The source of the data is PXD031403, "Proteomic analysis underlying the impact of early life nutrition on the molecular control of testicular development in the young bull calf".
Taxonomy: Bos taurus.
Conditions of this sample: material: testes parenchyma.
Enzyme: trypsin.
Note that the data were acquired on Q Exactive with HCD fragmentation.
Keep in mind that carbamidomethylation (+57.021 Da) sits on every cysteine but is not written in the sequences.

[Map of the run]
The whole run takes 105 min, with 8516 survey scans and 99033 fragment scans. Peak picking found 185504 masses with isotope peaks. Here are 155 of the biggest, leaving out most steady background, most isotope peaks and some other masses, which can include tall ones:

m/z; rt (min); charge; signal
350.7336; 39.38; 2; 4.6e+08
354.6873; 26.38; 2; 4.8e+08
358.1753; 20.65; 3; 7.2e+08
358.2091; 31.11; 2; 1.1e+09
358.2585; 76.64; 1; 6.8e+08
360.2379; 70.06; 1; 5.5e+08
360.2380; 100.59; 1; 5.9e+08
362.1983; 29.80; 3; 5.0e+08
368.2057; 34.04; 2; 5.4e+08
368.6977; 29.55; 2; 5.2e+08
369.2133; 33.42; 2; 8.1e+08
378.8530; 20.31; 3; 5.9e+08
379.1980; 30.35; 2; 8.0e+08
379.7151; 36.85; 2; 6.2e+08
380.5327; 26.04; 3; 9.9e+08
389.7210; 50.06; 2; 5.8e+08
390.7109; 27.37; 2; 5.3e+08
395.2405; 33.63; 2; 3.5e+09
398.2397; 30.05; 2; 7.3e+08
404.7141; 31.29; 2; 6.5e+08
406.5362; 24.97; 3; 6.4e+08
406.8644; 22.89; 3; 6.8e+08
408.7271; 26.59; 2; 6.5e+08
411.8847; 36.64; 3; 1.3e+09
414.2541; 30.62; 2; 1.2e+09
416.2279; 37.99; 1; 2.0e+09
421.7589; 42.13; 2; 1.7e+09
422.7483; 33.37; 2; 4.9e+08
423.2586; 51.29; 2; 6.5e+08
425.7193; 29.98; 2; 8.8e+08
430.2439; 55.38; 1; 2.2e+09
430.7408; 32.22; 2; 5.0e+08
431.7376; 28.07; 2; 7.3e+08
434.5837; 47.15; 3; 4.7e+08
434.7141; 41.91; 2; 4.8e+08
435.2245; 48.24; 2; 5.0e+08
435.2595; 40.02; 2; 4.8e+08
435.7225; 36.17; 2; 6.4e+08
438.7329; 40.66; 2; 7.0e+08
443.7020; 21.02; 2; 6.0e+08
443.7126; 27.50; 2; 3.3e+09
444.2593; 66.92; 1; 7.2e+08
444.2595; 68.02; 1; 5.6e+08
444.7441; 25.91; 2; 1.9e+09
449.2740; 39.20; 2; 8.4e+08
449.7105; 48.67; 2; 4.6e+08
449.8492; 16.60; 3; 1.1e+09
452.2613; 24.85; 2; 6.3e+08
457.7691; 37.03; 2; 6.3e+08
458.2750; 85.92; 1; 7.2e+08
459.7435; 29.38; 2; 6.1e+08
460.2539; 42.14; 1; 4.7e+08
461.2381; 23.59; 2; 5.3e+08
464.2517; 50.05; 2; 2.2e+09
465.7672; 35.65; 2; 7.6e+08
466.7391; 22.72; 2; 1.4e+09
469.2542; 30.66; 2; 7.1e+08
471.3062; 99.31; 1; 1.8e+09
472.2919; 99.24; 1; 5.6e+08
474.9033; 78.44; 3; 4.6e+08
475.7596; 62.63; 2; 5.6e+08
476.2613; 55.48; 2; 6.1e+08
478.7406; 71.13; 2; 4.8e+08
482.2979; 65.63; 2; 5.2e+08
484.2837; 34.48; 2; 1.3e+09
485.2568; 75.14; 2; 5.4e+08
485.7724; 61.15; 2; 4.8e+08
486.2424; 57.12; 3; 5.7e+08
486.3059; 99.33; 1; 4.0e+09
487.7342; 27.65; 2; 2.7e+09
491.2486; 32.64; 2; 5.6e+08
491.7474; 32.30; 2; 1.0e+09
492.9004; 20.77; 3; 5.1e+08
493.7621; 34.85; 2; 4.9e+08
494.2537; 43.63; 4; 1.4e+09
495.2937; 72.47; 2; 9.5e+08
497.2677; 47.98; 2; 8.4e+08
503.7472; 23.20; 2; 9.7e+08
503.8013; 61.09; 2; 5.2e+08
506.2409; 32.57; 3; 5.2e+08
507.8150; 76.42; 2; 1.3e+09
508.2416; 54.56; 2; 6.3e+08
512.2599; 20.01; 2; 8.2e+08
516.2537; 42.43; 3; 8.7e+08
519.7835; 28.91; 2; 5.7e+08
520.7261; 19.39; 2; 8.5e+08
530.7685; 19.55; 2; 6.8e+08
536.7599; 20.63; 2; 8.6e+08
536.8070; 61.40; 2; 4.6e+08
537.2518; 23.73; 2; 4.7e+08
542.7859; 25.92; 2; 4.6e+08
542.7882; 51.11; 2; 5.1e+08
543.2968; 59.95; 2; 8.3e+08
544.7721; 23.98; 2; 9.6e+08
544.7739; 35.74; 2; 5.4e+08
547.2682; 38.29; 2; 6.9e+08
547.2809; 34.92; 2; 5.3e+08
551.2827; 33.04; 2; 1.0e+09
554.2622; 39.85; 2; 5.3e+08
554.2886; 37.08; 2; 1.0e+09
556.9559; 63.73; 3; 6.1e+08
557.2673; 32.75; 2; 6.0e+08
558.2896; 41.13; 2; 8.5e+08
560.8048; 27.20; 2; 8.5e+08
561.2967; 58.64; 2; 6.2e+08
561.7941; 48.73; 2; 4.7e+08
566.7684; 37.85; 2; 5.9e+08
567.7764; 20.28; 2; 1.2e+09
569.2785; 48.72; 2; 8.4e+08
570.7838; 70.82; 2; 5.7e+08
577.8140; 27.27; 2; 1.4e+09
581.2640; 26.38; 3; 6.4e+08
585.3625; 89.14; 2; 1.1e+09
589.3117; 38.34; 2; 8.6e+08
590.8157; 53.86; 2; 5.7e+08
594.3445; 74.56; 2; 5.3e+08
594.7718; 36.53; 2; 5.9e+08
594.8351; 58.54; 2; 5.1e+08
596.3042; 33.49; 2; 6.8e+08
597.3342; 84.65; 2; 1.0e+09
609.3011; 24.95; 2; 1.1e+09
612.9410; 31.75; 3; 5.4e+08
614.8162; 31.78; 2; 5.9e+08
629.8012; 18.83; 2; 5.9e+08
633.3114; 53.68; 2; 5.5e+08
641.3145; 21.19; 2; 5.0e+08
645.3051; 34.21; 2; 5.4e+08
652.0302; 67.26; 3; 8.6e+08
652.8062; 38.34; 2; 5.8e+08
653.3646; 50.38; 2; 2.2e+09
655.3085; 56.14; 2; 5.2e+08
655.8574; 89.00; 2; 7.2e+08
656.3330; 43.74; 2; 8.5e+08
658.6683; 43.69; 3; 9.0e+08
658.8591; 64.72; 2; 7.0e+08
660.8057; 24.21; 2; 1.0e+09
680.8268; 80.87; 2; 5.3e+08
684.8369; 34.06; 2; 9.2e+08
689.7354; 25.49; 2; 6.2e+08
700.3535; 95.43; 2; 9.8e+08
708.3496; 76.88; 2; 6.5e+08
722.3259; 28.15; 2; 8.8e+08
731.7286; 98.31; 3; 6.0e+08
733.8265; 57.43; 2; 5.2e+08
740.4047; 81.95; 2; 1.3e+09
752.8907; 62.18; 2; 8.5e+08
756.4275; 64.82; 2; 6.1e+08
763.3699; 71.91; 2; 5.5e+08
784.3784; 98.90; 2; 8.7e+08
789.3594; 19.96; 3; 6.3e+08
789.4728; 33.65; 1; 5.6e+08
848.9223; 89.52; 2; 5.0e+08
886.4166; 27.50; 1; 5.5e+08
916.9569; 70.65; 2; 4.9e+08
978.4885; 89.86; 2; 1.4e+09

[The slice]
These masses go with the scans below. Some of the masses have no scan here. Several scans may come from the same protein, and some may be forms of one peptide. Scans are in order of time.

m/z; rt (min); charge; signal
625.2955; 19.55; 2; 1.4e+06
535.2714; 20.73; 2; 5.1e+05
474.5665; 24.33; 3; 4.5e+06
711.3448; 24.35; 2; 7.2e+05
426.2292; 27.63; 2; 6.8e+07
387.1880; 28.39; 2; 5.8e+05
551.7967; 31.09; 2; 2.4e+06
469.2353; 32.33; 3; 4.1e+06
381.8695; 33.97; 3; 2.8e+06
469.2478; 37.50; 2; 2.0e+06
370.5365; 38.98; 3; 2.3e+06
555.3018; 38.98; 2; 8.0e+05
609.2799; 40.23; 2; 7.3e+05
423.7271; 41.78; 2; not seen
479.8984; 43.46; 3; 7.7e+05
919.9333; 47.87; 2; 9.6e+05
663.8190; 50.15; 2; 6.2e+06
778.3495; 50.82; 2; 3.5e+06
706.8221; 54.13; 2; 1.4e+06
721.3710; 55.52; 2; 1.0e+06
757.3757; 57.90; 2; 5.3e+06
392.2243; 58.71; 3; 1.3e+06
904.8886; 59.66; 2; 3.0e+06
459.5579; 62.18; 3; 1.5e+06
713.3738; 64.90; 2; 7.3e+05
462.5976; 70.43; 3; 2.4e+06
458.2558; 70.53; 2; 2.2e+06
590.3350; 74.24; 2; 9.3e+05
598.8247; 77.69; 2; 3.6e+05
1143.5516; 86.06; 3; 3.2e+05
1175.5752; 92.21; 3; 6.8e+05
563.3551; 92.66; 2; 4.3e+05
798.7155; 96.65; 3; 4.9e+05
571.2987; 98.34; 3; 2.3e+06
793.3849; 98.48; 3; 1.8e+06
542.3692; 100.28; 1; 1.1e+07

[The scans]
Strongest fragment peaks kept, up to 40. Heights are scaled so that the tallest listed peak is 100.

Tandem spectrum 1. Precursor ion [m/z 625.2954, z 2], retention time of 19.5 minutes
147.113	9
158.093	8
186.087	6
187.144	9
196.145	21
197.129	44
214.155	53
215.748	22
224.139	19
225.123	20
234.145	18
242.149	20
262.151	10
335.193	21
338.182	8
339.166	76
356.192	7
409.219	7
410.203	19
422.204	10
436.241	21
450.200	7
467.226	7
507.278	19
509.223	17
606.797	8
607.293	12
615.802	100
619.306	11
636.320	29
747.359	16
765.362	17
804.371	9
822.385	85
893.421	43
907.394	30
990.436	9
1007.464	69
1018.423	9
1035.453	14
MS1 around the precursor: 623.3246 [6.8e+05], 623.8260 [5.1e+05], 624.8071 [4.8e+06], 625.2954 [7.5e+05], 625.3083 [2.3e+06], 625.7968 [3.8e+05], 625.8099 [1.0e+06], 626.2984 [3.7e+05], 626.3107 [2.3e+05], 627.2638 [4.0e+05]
Interpretation: QLDAGEEATTSK - probable, 90%
From: procollagen-proline 4-dioxygenase (P4HA2, F1MJQ4)
Assignments: y8 = 822.385, b3-H2O = 339.166, a2 = 214.155, y9 = 893.421, y6 = 636.320, y4 = 436.241, y3 = 335.193, b2 = 242.149, b2-NH3 = 225.123, b2-H2O = 224.139, b4-H2O = 410.203, y5 = 507.278, y2 = 234.145, y7 = 765.362, y7-H2O = 747.359, y1 = 147.113, y8-H2O = 804.371, y10-H2O = 990.436, b5-H2O = 467.226

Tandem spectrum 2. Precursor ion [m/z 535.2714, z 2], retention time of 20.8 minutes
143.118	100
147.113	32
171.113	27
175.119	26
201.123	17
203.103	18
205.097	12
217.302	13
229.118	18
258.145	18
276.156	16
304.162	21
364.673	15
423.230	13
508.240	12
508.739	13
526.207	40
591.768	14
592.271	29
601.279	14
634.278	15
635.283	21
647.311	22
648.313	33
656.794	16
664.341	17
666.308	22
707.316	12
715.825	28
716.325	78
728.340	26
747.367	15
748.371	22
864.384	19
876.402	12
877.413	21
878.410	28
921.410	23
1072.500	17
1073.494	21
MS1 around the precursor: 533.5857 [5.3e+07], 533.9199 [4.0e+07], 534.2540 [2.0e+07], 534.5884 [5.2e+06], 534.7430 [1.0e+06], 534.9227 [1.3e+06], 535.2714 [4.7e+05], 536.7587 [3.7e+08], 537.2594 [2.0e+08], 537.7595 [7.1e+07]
Interpretation: EVIPHM[Oxidation]AEK - secure, 98%
From: UDP-glucose ceramide glucosyltransferase-like 1 (UGGT2, A0AAA9RVW3)
Assignments: y1 = 147.113, y6 = 728.340, y2-H2O = 258.145, b2 = 229.118, a2 = 201.123, y6-CH4SO = 664.341, y2 = 276.156, y6++ = 364.673

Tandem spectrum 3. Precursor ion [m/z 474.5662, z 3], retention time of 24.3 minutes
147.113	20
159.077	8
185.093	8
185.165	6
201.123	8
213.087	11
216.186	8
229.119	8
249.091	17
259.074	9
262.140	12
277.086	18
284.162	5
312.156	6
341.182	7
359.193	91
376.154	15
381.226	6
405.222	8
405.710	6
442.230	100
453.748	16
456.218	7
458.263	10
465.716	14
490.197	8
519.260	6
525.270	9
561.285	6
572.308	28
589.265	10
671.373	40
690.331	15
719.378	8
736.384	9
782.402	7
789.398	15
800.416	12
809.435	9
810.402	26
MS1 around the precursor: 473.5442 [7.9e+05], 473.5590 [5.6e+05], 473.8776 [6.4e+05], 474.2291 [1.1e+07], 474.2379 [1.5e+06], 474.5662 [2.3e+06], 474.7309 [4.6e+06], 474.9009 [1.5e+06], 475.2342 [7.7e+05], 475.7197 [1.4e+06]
Interpretation: ESGNQPPAM[Oxidation]LPHK - probable, 90%
From: Glutathione S-transferase kappa (GSTK1, A0AAA9TW47)
Assignments: y1 = 147.113, y8++ = 453.748, y7 = 809.435, y7++ = 405.222, y3 = 381.226
Likely also present: M[Oxidation]EVNVPDK/2 at m/z 474.23, with y2 = 262.140, b2 = 277.086, y3 = 359.193, b3 = 376.154, y4 = 458.263, b4 = 490.197, y5 = 572.308, b5 = 589.265, y6 = 671.373, y7 = 800.416

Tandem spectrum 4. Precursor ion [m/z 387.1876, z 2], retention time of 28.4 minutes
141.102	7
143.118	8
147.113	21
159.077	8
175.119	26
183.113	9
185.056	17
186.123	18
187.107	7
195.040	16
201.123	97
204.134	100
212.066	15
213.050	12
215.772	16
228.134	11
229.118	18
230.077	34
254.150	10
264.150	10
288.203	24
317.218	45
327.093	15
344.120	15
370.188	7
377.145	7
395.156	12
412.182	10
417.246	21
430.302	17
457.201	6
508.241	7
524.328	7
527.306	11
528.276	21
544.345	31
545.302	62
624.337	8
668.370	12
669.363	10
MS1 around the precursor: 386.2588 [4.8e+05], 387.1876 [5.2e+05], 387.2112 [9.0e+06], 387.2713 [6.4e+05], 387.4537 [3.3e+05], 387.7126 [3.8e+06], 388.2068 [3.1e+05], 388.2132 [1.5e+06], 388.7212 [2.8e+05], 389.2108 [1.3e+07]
Interpretation: none found
Part of the spectrum fits: DNNLLGK/2 at m/z 387.21, with y1 = 147.113, y2 = 204.134, b2 = 230.077, y3 = 317.218, b3 = 344.120, y4 = 430.302, b4 = 457.201, y5 = 544.345

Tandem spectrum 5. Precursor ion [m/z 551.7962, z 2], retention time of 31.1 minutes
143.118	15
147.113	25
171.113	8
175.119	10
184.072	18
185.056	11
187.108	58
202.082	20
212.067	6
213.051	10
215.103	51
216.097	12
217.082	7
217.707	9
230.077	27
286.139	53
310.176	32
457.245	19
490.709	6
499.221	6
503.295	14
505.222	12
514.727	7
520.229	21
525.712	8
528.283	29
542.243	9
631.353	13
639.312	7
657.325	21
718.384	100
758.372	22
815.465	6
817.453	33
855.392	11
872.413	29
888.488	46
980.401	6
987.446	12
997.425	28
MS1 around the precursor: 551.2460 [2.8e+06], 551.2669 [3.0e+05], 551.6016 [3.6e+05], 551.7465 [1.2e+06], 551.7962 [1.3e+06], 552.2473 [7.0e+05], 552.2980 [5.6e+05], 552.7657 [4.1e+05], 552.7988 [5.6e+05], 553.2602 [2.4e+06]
Interpretation: DVAVSQSQLR - secure, 99%
From: 5'-nucleotidase, cytosolic IA (NT5C1A, E1BF39)
Assignments: y6 = 718.384, a2 = 187.108, b3 = 286.139, b2 = 215.103, y8 = 888.488, y7 = 817.453, int(VA-CO) = 143.118, y4 = 503.295, y5 = 631.353, int(SQ) = 216.097, y1 = 175.119, int(VA) = 171.113
Likely also present: NDNTEAFYK/2 at m/z 551.25, with y1 = 147.113, b2 = 230.077, y2 = 310.176, y3 = 457.245, y4 = 528.283, y5 = 657.325, y6 = 758.372, y7 = 872.413, y8 = 987.446

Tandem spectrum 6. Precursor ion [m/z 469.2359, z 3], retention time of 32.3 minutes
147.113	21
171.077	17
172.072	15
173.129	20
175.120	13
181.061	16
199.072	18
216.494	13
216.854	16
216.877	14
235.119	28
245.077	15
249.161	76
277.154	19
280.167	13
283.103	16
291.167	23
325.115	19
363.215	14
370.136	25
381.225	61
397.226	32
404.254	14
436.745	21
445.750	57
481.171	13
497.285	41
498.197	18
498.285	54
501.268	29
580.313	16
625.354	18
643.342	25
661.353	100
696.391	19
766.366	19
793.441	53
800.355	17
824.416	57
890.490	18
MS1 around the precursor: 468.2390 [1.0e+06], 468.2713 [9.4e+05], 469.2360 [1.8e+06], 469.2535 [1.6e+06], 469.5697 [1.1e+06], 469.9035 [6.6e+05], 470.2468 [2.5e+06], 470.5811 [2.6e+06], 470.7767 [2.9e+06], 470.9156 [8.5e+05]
Relative to scan 3, the neutral mass is about 15.99 Da lighter. Shared peaks include that scan's y1 and y3. Shifted by that mass, divided by the ion's charge: scan 3's y7 to 793.441, y7++ to 397.226, y8++ to 445.750.
Interpretation: ESGNQPPAMLPHK - secure, 99%
From: Glutathione S-transferase kappa (GSTK1, A0AAA9TW47)
Assignments: y3 = 381.225, y8++ = 445.750, y7 = 793.441, y7++ = 397.226, y9-NH3++ = 501.268, b4-H2O = 370.136, y1 = 147.113, y6 = 696.391, y8 = 890.490, b2-H2O = 199.072, y5 = 625.354, b5-H2O = 498.197, y3-H2O = 363.215
Likely also present: LYEQLSGK/2 at m/z 469.25, with b2 = 277.154, y3 = 291.167, y4 = 404.254, y6 = 661.353, y7 = 824.416

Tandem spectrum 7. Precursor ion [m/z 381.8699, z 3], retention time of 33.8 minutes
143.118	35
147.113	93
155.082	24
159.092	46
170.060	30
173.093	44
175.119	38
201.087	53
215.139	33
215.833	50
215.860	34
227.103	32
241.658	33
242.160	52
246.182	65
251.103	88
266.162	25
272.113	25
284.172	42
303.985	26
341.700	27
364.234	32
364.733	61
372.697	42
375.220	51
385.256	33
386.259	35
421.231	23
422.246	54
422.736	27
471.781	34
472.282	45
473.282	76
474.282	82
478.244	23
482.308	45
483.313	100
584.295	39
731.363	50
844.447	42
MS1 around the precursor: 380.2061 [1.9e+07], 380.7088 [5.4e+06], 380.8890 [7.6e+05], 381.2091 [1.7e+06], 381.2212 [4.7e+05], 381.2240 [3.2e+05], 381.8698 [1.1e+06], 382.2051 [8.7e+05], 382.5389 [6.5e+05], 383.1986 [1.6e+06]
Interpretation: VAELFYHHK - secure, 99%
From: UDP-glucose ceramide glucosyltransferase-like 1 (UGGT2, A0AAA9RVW3)
Assignments: y1 = 147.113, y5 = 731.363, y6 = 844.447, y2 = 284.172, y4 = 584.295, a2 = 143.118, y2-H2O = 266.162, y3 = 421.231, y7-H2O++ = 478.244

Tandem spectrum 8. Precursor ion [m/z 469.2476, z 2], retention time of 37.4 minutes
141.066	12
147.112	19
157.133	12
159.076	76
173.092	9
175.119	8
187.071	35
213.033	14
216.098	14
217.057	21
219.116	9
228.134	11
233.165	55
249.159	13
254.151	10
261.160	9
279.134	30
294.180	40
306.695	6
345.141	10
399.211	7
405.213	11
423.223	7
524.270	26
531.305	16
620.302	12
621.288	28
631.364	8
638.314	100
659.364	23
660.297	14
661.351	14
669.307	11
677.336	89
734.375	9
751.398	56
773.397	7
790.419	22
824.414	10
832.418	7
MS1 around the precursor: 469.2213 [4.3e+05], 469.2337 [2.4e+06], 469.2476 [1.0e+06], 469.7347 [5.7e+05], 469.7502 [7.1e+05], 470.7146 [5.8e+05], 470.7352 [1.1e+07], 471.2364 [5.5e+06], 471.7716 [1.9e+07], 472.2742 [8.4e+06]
Interpretation: FLNRQPY - secure, 98%
From: Lysosomal protective protein (CTSA, Q3MI05)
Assignments: y5 = 677.336, a2 = 233.165, y2 = 279.134, b5 = 659.364, y6 = 790.419, b4 = 531.305, b2 = 261.160, a5 = 631.364, int(NRQ) = 399.211, y6-NH3 = 773.397

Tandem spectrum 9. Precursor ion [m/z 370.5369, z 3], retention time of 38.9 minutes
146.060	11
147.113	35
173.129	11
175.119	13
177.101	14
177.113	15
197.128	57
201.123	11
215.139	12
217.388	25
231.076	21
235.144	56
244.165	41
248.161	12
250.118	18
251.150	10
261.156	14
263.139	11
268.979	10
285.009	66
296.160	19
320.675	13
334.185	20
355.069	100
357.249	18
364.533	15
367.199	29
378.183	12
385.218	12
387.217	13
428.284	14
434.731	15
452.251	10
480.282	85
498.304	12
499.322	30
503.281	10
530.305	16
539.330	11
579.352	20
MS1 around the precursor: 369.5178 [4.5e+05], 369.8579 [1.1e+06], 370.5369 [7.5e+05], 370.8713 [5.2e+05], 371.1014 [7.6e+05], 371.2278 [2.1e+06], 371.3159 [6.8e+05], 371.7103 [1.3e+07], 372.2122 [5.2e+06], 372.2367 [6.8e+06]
Interpretation: QLLDHLENK - probable, 90%
From: UDP-glucose ceramide glucosyltransferase-like 1 (UGGT2, A0AAA9RVW3)
Assignments: y1 = 147.113, precursor-H2O+++ = 364.533, y7++ = 434.731, y2 = 261.156, y5++ = 320.675, y6++ = 378.183, b4-H2O = 452.251, y4 = 503.281

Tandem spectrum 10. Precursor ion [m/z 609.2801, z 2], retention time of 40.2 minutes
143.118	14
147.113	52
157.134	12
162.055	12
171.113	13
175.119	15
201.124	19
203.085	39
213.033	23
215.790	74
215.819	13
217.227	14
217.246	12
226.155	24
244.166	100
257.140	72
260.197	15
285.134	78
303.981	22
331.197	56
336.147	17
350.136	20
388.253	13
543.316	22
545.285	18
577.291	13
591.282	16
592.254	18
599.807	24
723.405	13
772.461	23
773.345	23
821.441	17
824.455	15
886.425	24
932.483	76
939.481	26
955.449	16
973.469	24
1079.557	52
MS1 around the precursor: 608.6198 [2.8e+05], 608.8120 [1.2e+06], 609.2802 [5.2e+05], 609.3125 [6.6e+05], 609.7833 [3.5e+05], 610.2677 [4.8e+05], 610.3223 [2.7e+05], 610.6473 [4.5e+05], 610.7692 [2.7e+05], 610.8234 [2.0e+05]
Interpretation: M[Oxidation]MDTTAYLQK - uncertain, 55%; alternatively MM[Oxidation]DTTAYLQK - outside chance, 35%
From: UDP-glucose ceramide glucosyltransferase-like 1 (UGGT2, A0AAA9RVW3)
Assignments, assuming the first: y1 = 147.113, y8 = 939.481, y7 = 824.455, y3 = 388.253, y6 = 723.405
Likely also present: HFCGGTLISPK/2 at m/z 608.81, with y2 = 244.166, b2 = 285.134, y3 = 331.197, y8 = 772.461, b7 = 773.345, b8 = 886.425, y9 = 932.483, y10 = 1079.557

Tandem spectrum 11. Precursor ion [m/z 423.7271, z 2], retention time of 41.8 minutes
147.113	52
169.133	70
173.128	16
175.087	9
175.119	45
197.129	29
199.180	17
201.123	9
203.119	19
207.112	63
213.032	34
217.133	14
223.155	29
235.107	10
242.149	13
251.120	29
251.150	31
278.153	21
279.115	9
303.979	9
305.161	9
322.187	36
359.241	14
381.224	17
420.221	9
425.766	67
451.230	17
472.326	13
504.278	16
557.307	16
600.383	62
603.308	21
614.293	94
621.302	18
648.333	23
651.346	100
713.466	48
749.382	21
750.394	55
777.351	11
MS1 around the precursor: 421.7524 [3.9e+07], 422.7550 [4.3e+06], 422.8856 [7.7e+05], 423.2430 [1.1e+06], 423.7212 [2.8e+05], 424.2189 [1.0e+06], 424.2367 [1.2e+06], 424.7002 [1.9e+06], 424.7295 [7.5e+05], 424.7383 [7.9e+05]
Interpretation: no reliable match

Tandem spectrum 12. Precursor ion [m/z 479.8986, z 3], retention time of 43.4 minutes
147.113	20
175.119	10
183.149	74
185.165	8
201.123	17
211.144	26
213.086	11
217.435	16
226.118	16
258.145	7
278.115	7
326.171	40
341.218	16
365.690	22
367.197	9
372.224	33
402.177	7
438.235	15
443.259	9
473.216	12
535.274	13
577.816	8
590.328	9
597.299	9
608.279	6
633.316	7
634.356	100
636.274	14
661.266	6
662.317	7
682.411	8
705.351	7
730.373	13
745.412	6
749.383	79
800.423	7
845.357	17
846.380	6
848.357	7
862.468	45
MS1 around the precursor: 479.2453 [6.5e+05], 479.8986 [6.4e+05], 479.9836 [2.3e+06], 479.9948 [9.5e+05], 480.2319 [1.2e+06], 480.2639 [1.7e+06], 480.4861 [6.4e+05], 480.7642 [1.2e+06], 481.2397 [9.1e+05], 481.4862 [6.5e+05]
Interpretation: TYHAYPDFAPQK - secure, 99%
From: Zinc fingers and homeoboxes protein 2 (ZHX2, F1MTC3)
Assignments: y3 = 372.224, y1 = 147.113, b5 = 636.274, b4 = 473.216, y5 = 590.328, y4 = 443.259, y6 = 705.351, b3 = 402.177, y2-NH3 = 258.145, b7 = 848.357, a5 = 608.279

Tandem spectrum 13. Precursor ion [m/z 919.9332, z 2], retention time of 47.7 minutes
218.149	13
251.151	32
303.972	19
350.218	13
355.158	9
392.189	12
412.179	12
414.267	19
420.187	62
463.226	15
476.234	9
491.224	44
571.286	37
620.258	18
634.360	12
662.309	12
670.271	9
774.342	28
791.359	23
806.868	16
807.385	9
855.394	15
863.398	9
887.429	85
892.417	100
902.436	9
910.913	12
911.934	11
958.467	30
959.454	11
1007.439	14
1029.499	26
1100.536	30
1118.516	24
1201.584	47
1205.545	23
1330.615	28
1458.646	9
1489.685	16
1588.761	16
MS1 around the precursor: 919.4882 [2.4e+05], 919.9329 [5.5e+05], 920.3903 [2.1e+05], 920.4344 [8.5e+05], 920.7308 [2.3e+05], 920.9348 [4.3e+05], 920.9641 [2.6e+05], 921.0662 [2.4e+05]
Interpretation: EPGPGAETAAAPQWEEAK - secure, 99%
From: 5'-nucleotidase, cytosolic IA (NT5C1A, E1BF39)
Assignments: y7 = 887.429, b5-H2O = 420.187, y11 = 1201.584, b6-H2O = 491.224, y10 = 1100.536, y8 = 958.467, y12 = 1330.615, y9 = 1029.499, b7-H2O = 620.258, y16++ = 806.868, y17++ = 855.394, y2 = 218.149, y5 = 662.309, precursor-H2O++ = 910.913, b10-H2O = 863.398, int(PGAE) = 355.158, y4 = 476.234

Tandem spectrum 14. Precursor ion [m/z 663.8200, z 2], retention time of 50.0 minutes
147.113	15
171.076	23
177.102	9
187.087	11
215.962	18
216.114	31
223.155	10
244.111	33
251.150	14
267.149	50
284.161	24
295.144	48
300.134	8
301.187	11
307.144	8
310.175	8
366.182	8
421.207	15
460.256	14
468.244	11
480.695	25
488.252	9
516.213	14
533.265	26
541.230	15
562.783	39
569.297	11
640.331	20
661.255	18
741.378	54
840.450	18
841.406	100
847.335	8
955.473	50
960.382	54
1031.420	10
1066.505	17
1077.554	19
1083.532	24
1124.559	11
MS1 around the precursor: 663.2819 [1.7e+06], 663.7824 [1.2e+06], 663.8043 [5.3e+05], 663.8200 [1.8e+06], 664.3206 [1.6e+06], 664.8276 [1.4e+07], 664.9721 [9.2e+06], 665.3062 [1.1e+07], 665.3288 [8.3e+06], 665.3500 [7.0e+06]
Interpretation: GWQDVTATSAYK - secure, 99%
From: Tumor protein D52 (TPD52, A0AAA9SGV5)
Assignments: y7 = 741.378, y9 = 955.473, b2 = 244.111, a2 = 216.114, y10-H2O++ = 533.265, y10 = 1083.532, y6 = 640.331, y8 = 840.450, y10-NH3 = 1066.505, y1 = 147.113, y4 = 468.244, y5 = 569.297, y2 = 310.175

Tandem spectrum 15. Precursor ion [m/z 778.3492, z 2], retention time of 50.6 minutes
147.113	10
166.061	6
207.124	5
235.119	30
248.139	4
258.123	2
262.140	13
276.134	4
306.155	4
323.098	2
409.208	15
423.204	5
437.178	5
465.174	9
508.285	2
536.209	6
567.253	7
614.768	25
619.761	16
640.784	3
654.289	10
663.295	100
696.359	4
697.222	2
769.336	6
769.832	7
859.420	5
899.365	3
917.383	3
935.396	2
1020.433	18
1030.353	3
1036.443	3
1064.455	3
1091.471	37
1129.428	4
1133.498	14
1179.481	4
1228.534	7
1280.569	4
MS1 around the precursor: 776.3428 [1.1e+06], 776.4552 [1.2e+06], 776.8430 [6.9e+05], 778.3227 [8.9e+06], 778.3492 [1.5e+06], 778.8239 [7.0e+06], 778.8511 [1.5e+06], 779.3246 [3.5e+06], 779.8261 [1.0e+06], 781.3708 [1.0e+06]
Interpretation: QFFPTDEDETGAAK - probable, 90%
From: procollagen-proline 4-dioxygenase (P4HA2, F1MJQ4)
Assignments: y11 = 1133.498, y1 = 147.113, y11++ = 567.253, precursor-NH3++ = 769.832, b3 = 423.204, b2 = 276.134, y12 = 1280.569, a2 = 248.139, y9-H2O = 917.383, y12++ = 640.784, y10 = 1036.443, y9 = 935.396, b2-H2O = 258.123

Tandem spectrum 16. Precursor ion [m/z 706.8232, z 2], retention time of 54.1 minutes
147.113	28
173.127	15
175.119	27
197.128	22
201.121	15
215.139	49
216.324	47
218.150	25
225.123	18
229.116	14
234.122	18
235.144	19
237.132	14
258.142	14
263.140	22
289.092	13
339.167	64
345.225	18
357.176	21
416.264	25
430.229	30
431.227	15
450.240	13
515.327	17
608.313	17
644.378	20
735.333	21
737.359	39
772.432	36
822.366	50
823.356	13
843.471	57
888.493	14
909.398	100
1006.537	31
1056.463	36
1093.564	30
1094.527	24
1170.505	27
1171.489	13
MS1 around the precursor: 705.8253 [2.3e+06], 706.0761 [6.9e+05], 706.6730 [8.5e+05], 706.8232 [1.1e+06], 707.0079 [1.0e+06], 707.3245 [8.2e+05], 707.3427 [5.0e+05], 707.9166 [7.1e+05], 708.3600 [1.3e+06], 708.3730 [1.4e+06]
Interpretation: ELNFSSAEQMEK - secure, 99%
From: Retinal rod rhodopsin-sensitive cGMP 3',5'-cyclic phosphodiesterase subunit delta (PDE6D, Q95142)
Assignments: y8 = 909.398, b3-H2O = 339.167, y7 = 822.366, a2 = 215.139, y9 = 1056.463, y1 = 147.113, y10 = 1170.505, y6 = 735.333, b3 = 357.176, b2-H2O = 225.123, y2-H2O = 258.142
Likely also present: HVAAASAECQSYAQEVAGLR/3 at m/z 706.67, with y1 = 175.119, y3 = 345.225, y5 = 515.327, b7 = 608.313, b8 = 737.359, y7 = 772.432, y8 = 843.471, y10 = 1093.564

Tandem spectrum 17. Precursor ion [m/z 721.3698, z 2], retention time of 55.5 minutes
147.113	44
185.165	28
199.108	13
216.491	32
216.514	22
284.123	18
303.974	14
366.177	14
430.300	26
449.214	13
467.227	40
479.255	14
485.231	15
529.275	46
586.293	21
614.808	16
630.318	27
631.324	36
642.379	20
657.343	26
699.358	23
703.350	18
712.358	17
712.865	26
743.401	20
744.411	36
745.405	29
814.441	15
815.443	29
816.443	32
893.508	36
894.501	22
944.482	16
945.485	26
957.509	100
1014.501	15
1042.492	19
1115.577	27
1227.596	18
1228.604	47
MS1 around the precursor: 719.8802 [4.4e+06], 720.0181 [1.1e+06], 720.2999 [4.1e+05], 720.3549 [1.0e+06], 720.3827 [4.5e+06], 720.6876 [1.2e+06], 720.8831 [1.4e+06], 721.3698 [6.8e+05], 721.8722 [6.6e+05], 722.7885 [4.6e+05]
Interpretation: AGPTGTPM[Oxidation]APDLGLK - probable, 90%
From: SURP and G-patch domain-containing protein 1 (SUGP1, A4FV64)
Assignments: y9 = 957.509, y1 = 147.113, b6-H2O = 467.227, y9-CH4SO = 893.508, y11 = 1115.577, y13++ = 657.343, precursor-NH3++ = 712.865, y4 = 430.300, y6 = 642.379, int(APD) = 284.123, precursor-H2O++ = 712.358, b6 = 485.231, y9++ = 479.255, b5-H2O = 366.177
Likely also present: LVGPEEALTPGEAR/2 at m/z 719.88, with y5 = 529.275, y6 = 630.318, y7 = 743.401, y8 = 814.441

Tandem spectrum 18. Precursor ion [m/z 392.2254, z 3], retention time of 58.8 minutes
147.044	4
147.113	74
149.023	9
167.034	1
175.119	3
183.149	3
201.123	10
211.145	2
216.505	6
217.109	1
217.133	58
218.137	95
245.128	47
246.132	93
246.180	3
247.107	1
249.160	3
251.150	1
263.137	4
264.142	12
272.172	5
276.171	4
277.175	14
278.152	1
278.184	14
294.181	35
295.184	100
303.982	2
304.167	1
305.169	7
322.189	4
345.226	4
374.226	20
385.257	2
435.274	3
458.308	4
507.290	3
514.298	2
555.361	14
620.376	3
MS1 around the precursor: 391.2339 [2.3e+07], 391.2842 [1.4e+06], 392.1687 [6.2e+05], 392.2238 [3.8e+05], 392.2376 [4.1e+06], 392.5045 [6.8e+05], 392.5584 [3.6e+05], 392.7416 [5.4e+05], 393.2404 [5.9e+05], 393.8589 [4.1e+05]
Interpretation: ALHIPEQ[Deamidated]LPR - probable, 95%
From: Lysosomal protective protein (CTSA, Q3MI05)
Assignments: b4++ = 218.137, y2 = 272.172, b3 = 322.189, b4 = 435.274, y1 = 175.119, y3 = 385.257, y4 = 514.298

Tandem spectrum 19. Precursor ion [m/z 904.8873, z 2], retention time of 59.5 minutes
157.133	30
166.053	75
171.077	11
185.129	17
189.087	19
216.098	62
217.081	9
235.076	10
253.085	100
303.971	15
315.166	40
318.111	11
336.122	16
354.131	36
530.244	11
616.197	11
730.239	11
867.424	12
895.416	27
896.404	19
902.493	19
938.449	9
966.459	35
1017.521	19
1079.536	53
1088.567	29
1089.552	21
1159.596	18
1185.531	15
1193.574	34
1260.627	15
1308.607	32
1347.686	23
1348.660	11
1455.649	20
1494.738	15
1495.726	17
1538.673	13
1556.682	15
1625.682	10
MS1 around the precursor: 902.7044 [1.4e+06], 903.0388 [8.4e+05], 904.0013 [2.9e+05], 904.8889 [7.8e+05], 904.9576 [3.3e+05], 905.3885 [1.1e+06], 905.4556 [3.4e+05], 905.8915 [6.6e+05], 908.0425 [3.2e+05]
Interpretation: AISEELDHALNDM[Oxidation]TSM[Oxidation] - secure, 99%
From: a variant or close relative of Tropomyosin alpha-1 chain (TPM1, Q5KR49)
Assignments: y2 = 253.085, y1 = 166.053, b10 = 1079.536, y3 = 354.131, b9 = 966.459, b11 = 1193.574, b12 = 1308.607, a2 = 157.133, b8 = 895.416, b13 = 1455.649, y2-CH4SO = 189.087, b2 = 185.129, y3-H2O = 336.122, b14 = 1556.682, b14-H2O = 1538.673, a8 = 867.424, y5 = 616.197, y6 = 730.239, b5 = 530.244, y2-H2O = 235.076, b15-H2O = 1625.682, int(SE) = 217.081
Likely also present: SQVFSTAADGQTQVEIK/2 at m/z 904.95, with b2 = 216.098, b3 = 315.166, y8 = 902.493, y9 = 1017.521, y11 = 1159.596, y14 = 1494.738

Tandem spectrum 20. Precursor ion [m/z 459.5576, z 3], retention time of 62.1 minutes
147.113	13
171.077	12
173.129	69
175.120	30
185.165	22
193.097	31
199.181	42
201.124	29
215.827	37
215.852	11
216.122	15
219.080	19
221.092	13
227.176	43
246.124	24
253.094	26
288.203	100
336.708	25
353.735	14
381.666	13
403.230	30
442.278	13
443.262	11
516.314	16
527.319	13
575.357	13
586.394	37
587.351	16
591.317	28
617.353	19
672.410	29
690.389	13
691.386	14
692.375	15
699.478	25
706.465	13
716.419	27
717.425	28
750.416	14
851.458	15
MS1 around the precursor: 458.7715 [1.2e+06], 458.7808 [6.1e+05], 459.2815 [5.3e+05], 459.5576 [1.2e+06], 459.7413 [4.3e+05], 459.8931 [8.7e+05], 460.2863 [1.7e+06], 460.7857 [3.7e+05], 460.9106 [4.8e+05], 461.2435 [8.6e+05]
Interpretation: SWDHTYALDIR - secure, 99%
From: UDP-glucose ceramide glucosyltransferase-like 1 (UGGT2, A0AAA9RVW3)
Assignments: y2 = 288.203, y1 = 175.120, y3 = 403.230, a2 = 246.124, y5 = 587.351, y4 = 516.314, y7 = 851.458, y6 = 750.416

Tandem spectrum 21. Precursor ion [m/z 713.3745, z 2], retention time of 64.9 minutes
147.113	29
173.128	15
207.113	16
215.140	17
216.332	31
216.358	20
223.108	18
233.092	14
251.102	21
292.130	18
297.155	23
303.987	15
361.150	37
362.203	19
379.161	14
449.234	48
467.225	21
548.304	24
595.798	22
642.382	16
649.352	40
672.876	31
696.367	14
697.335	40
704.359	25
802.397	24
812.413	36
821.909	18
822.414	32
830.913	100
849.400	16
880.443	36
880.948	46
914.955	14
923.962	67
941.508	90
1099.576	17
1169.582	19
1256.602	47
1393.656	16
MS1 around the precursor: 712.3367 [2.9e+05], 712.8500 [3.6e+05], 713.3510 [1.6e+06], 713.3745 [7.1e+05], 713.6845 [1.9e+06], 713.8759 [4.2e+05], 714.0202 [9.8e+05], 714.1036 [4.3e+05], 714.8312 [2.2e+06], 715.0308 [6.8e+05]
Compared with scan 17, this peptide measures about 15.99 Da lighter. Shared peaks include scan 17's y1 and y6. Shifted by that mass, divided by the ion's charge: scan 17's y9 to 941.508, y11 to 1099.576, y13++ to 649.352.
Interpretation: AGPTGTPMAPDLGLK - probable, 90%
From: SURP and G-patch domain-containing protein 1 (SUGP1, A4FV64)
Assignments: y9 = 941.508, y13++ = 649.352, y1 = 147.113, precursor-H2O++ = 704.359, b6-H2O = 467.225, y11 = 1099.576, y6 = 642.382
Likely also present: GAYSVGPLHSDLEYTVSSQK/3 at m/z 713.35, with b3 = 292.130, y3 = 362.203, b4 = 379.161, y4 = 449.234, y5 = 548.304, y7 = 812.413, y11 = 1256.602, y12 = 1393.656

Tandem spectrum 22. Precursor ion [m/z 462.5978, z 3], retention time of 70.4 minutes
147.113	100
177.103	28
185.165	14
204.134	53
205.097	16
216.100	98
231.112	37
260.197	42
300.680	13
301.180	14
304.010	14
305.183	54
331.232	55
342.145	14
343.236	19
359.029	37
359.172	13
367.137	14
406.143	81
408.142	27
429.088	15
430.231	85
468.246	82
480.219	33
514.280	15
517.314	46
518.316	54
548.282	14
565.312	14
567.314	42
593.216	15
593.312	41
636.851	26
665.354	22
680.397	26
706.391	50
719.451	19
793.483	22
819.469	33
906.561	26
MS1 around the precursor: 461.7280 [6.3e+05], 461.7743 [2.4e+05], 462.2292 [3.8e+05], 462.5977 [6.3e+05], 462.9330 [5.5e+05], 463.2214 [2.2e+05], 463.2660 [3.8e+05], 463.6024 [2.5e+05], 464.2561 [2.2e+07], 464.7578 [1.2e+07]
Interpretation: LNDHLLLVYTGK - secure, 99%
From: L-fucose kinase (FCSK, A6QP44)
Assignments: y1 = 147.113, y4 = 468.246, y3 = 305.183, y2 = 204.134, b6 = 706.391, y5 = 567.314, b7 = 819.469, b4 = 480.219, y8 = 906.561, y11++ = 636.851, y6 = 680.397, y7 = 793.483, int(NDH) = 367.137

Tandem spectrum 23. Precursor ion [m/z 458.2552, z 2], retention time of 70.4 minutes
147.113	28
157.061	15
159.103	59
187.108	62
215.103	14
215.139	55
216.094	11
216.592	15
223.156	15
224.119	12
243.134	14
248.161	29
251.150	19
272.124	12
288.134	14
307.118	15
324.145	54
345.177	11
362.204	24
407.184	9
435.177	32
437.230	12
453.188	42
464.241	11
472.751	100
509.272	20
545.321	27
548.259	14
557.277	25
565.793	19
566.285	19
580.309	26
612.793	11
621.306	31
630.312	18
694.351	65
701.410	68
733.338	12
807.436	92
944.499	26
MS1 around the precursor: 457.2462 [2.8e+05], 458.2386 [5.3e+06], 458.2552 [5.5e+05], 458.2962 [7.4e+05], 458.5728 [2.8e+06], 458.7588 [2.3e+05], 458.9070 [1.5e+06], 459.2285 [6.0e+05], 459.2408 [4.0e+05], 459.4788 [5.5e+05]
Interpretation: DVGVALWR - probable, 90%
From: UDP-glucose ceramide glucosyltransferase-like 1 (UGGT2, A0AAA9RVW3)
Assignments: y6 = 701.410, a2 = 187.108, y4 = 545.321, b2 = 215.103, b3 = 272.124
Likely also present: IEWHLNAFNTK/3 at m/z 458.24, with y1 = 147.113, b2 = 243.134, y2 = 248.161, y3 = 362.204, y4 = 509.272, y5 = 580.309, y6 = 694.351, y7 = 807.436, y8 = 944.499

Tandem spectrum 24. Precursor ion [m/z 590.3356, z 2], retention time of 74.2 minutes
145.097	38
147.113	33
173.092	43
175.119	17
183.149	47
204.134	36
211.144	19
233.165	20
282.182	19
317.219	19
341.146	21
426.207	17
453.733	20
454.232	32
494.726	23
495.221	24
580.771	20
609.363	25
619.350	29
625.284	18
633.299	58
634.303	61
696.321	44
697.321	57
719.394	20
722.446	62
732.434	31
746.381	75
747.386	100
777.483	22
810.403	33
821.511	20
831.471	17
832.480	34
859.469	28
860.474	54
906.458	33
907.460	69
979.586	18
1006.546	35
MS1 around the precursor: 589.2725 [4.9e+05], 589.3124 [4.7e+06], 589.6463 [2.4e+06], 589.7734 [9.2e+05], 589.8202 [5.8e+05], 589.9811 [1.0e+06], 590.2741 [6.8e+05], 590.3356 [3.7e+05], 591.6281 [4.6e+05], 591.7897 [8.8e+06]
Interpretation: EASAVLFTITK - secure, 99%
From: Ribosomal protein S6 kinase (RPS6KA3, A0A3Q1LHD8)
Assignments: y6 = 722.446, a2 = 173.092, y1 = 147.113, y5 = 609.363, b4-H2O = 341.146, y7 = 821.511, y9 = 979.586
Likely also present: FAREEIIPLAAEYDK/3 at m/z 588.98, with y5 = 625.284, b5 = 633.299, y6 = 696.321, b6 = 746.381, b7 = 859.469, y8 = 906.458

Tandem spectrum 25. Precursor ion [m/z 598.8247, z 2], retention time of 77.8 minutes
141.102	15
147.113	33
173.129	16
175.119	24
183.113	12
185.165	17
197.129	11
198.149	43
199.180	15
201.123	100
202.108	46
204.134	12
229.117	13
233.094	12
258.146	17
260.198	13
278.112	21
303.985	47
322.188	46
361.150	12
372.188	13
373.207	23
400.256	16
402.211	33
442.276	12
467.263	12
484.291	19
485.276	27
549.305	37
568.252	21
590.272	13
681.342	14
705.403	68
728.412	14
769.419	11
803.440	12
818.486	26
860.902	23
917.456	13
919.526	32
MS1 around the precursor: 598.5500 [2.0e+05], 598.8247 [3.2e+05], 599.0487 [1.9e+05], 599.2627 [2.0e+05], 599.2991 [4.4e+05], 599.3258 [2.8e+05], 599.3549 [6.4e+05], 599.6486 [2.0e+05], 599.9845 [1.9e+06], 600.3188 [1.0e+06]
Interpretation: YNTIGVNIFR - secure, 99%
From: UDP-glucose ceramide glucosyltransferase-like 1 (UGGT2, A0AAA9RVW3)
Assignments: y6 = 705.403, y2 = 322.188, y8 = 919.526, y7 = 818.486, y1 = 175.119, b2 = 278.112, b3-H2O = 361.150

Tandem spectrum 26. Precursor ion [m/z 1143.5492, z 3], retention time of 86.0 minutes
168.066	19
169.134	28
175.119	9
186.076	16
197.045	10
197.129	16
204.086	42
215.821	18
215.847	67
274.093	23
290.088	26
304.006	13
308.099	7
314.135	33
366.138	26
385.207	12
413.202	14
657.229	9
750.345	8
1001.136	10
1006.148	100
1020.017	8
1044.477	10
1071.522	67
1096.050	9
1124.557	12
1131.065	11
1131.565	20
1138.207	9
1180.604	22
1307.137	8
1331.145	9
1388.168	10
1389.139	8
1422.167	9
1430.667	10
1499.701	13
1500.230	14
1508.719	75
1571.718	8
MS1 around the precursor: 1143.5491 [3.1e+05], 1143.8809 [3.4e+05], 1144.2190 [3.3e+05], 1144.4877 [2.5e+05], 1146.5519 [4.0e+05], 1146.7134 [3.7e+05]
Interpretation: TDPVPEEGEDVAATIGATETLSEEEREELRR - uncertain, 60%
From: Tumor protein D52 (TPD52, A0AAA9SGV5), if the peptide is right
Assignments: y27++ = 1508.719, y29+++ = 1071.522, b3 = 314.135, y21++ = 1180.604, y20++ isotope = 1131.565, b4 = 413.202, y27-H2O++ = 1499.701, a4 = 385.207, y20++ = 1131.065, y24++ = 1331.145, y1 = 175.119

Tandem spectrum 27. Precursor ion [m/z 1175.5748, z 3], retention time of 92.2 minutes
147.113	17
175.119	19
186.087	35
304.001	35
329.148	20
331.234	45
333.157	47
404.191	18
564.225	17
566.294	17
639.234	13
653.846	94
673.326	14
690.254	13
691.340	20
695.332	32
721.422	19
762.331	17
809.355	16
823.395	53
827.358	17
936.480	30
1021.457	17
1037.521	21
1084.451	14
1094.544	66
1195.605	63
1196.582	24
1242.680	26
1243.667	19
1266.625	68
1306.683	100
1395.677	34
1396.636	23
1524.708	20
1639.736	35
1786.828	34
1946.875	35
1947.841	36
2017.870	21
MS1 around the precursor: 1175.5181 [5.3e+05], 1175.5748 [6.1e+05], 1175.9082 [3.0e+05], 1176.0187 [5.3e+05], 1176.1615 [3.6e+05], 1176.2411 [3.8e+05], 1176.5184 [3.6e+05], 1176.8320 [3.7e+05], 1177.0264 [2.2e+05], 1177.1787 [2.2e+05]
Interpretation: GQYQTLSQDPNSLSNLDQDLPNNM[Oxidation]IYQVAIK with an M+1 precursor - uncertain, 50%; alternatively GQYQTLSQDPNSLSNLDQDLP[Oxidation]NNMIYQVAIK with an M+1 precursor - outside chance, 10%
From: UDP-glucose ceramide glucosyltransferase-like 1 (UGGT2, A0AAA9RVW3), if the peptide is right
Assignments, assuming the first: y11 = 1306.683, y11++ = 653.846, y19-NH3++ = 1094.544, y3 = 331.234, b2 = 186.087, y11-CH4SO = 1242.680, y18-H2O++ = 1037.521, b6 = 691.340, y6 = 721.422, y1 = 147.113, b9 = 1021.457, b6-H2O = 673.326

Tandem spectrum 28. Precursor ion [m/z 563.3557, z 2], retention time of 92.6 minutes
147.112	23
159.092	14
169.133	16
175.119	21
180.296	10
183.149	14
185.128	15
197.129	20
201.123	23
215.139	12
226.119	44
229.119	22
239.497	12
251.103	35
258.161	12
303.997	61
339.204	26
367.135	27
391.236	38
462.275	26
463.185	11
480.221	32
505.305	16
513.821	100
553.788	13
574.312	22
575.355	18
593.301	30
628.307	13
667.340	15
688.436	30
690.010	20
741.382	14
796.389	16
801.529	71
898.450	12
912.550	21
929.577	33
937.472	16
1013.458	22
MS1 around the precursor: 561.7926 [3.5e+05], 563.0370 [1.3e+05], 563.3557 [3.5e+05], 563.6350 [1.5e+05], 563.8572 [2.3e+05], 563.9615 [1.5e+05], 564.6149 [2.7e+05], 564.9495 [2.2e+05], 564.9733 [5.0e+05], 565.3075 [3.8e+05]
Interpretation: VPQLLIAPFK - secure, 99%
From: procollagen-proline 4-dioxygenase (P4HA2, F1MJQ4)
Assignments: y9++ = 513.821, y7 = 801.529, int(PQ) = 226.119, y3 = 391.236, y8 = 929.577, y6 = 688.436, y4 = 462.275, int(PQL) = 339.204, y1 = 147.112, y8-NH3 = 912.550, b2 = 197.129, y5 = 575.355, y9-NH3++ = 505.305, a2 = 169.133, int(IA) = 185.128

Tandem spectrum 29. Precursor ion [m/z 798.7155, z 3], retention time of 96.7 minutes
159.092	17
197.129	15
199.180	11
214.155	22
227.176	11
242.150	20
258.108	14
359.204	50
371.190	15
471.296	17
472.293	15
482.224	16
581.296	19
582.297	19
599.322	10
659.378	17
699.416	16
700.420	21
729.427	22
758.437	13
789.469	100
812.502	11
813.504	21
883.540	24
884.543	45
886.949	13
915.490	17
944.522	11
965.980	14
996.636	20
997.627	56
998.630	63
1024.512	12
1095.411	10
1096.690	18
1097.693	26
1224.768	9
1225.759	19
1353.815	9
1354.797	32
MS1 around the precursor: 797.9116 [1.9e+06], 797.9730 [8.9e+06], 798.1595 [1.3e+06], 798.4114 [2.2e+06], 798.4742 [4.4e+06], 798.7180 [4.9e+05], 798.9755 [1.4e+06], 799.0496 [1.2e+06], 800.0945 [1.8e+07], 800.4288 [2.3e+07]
Interpretation: AGM[Oxidation]SM[Oxidation]EQAQELLEWVSTPQVK - probable, 90%
From: Glutathione S-transferase kappa (GSTK1, A0AAA9TW47)
Assignments: imm. W = 159.092, y6 = 659.378, y4 = 471.296, y7 = 758.437, y8 = 944.522, b10 = 1095.411
Likely also present: QLEQVIAINLLPSR/2 at m/z 797.47, with b2 = 242.150, y3 = 359.204, b3 = 371.190, y4 = 472.293, y6 = 699.416, y7 = 812.502, y8 = 883.540

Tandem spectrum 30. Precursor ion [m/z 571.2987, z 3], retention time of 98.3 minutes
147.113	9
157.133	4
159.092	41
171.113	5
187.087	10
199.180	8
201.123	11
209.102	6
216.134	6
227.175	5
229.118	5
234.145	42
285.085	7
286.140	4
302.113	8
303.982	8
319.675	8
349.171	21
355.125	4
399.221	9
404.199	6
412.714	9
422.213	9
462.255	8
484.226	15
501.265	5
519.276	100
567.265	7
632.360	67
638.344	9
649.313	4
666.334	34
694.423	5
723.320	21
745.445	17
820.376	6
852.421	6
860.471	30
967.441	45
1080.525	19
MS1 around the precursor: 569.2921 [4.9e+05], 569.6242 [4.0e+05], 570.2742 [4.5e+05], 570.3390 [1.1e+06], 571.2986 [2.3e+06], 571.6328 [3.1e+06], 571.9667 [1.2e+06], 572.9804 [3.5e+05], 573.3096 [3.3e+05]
Interpretation: FPHANVWDILGIDSK - secure, 99%
From: UDP-glucose ceramide glucosyltransferase-like 1 (UGGT2, A0AAA9RVW3)
Assignments: y5 = 519.276, y6 = 632.360, b8 = 967.441, y2 = 234.145, imm. W = 159.092, b6 = 666.334, y8 = 860.471, y3 = 349.171, b9 = 1080.525, y7 = 745.445, b8++ = 484.226, int(DI-CO) = 201.123, a6 = 638.344, int(HANV) = 422.213, int(DILG) = 399.221, y1 = 147.113, y4 = 462.255, int(WD) = 302.113, int(IL-CO) = 199.180, b5 = 567.265, y2-H2O = 216.134, int(HA) = 209.102, b7 = 852.421, int(DI) = 229.118, int(LG) = 171.113, y5-H2O = 501.265, int(IL) = 227.175, b6-NH3 = 649.313, int(GID) = 286.140

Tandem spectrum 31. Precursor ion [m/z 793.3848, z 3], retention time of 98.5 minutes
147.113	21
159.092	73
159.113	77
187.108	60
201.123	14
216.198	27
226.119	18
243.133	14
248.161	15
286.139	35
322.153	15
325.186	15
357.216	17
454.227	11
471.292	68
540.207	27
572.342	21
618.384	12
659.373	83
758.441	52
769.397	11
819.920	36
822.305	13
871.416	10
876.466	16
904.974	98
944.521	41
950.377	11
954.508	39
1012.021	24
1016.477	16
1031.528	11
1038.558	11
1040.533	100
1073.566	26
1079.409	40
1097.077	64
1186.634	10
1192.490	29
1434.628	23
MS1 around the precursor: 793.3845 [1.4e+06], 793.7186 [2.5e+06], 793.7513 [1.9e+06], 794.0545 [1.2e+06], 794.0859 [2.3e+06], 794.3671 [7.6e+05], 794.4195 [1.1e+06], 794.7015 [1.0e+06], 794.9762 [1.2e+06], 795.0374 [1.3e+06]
Against scan 29, the neutral mass is about 15.99 Da lighter. Shared peaks include that scan's y4, y6, y7 and y8. Shifted by that mass: that scan's b10 to 1079.409.
Interpretation: AGMSM[Oxidation]EQAQELLEWVSTPQVK - uncertain, 55%; alternatively AGM[Oxidation]SMEQAQELLEWVSTPQVK - uncertain, 45%
From: Glutathione S-transferase kappa (GSTK1, A0AAA9TW47)
Assignments, assuming the first: y6 = 659.373, int(VS-CO) = 159.113, imm. W = 159.092, y4 = 471.292, int(VS) = 187.108, y7 = 758.441, y8 = 944.521, b10 = 1079.409, int(STP) = 286.139, b11 = 1192.490, y9 = 1073.566, b13 = 1434.628, y1 = 147.113, y5 = 572.342, int(PQ) = 226.119, y3-NH3 = 357.216, int(PQV) = 325.186, int(EL) = 243.133, b8 = 822.305, b9 = 950.377, y10 = 1186.634

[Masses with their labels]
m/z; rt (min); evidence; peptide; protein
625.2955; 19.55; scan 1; QLDAGEEATTSK; P4HA2
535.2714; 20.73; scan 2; EVIPHM[Oxidation]AEK; UGGT2
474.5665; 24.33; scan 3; ESGNQPPAM[Oxidation]LPHK; GSTK1
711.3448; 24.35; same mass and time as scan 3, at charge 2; ESGNQPPAM[Oxidation]LPHK; GSTK1
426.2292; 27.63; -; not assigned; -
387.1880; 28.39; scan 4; not assigned; -
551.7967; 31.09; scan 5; DVAVSQSQLR; NT5C1A
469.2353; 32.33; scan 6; ESGNQPPAMLPHK; GSTK1
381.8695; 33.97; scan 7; VAELFYHHK; UGGT2
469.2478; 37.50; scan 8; FLNRQPY; CTSA
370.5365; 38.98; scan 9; QLLDHLENK; UGGT2
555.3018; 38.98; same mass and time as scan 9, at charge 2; QLLDHLENK; UGGT2
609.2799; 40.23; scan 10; M[Oxidation]MDTTAYLQK (site uncertain); UGGT2
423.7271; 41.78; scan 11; not assigned; -
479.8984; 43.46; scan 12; TYHAYPDFAPQK; ZHX2
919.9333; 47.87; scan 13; EPGPGAETAAAPQWEEAK; NT5C1A
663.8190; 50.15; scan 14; GWQDVTATSAYK; TPD52
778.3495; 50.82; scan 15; QFFPTDEDETGAAK; P4HA2
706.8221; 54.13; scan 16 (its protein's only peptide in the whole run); ELNFSSAEQMEK; PDE6D (rests on one peptide)
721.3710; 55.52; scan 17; AGPTGTPM[Oxidation]APDLGLK; SUGP1
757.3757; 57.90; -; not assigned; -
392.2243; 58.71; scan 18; ALHIPEQ[Deamidated]LPR; CTSA
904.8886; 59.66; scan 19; AISEELDHALNDM[Oxidation]TSM[Oxidation]; a variant or close relative of TPM1
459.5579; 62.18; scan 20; SWDHTYALDIR; UGGT2
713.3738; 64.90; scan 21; AGPTGTPMAPDLGLK; SUGP1
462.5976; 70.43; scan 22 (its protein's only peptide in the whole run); LNDHLLLVYTGK; FCSK (rests on one peptide)
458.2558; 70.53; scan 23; DVGVALWR; UGGT2
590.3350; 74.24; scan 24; EASAVLFTITK; RPS6KA3
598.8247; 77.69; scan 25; YNTIGVNIFR; UGGT2
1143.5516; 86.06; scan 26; TDPVPEEGEDVAATIGATETLSEEEREELRR (uncertain); TPD52, if the peptide is right
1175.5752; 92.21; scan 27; GQYQTLSQDPNSLSNLDQDLPNNM[Oxidation]IYQVAIK with an M+1 precursor (only a guess); UGGT2, if the peptide is right
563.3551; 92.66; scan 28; VPQLLIAPFK; P4HA2
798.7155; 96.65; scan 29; AGM[Oxidation]SM[Oxidation]EQAQELLEWVSTPQVK; GSTK1
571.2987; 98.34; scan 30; FPHANVWDILGIDSK; UGGT2
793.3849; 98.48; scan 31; AGMSM[Oxidation]EQAQELLEWVSTPQVK (site uncertain); GSTK1
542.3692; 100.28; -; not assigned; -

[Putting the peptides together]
- Scans 1, 15 and 28: 3 peptides of procollagen-proline 4-dioxygenase (P4HA2, F1MJQ4). These scans cover residues 132-145, 206-217 and 330-339 of its 544 residues.
- Scans 2, 7, 9, 10, 20, 23, 25 and 30: 8 peptides of UDP-glucose ceramide glucosyltransferase-like 1 (UGGT2, A0AAA9RVW3). These scans cover residues 428-438, 500-508, 530-537, 581-595, 643-652, 842-851, 1277-1285 and 1498-1506 of its 1517 residues. Scan 27 may belong here too.
- Scans 3, 6, 29 and 31: 2 peptides of Glutathione S-transferase kappa (GSTK1, A0AAA9TW47). These scans cover residues 50-62 and 145-165 of its 226 residues.
- Scans 5 and 13: 2 peptides of 5'-nucleotidase, cytosolic IA (NT5C1A, E1BF39). These scans cover residues 11-28 and 195-204 of its 365 residues.
- Scans 8 and 18: 2 peptides of Lysosomal protective protein (CTSA, Q3MI05). These scans cover residues 348-357 and 473-479 of its 479 residues.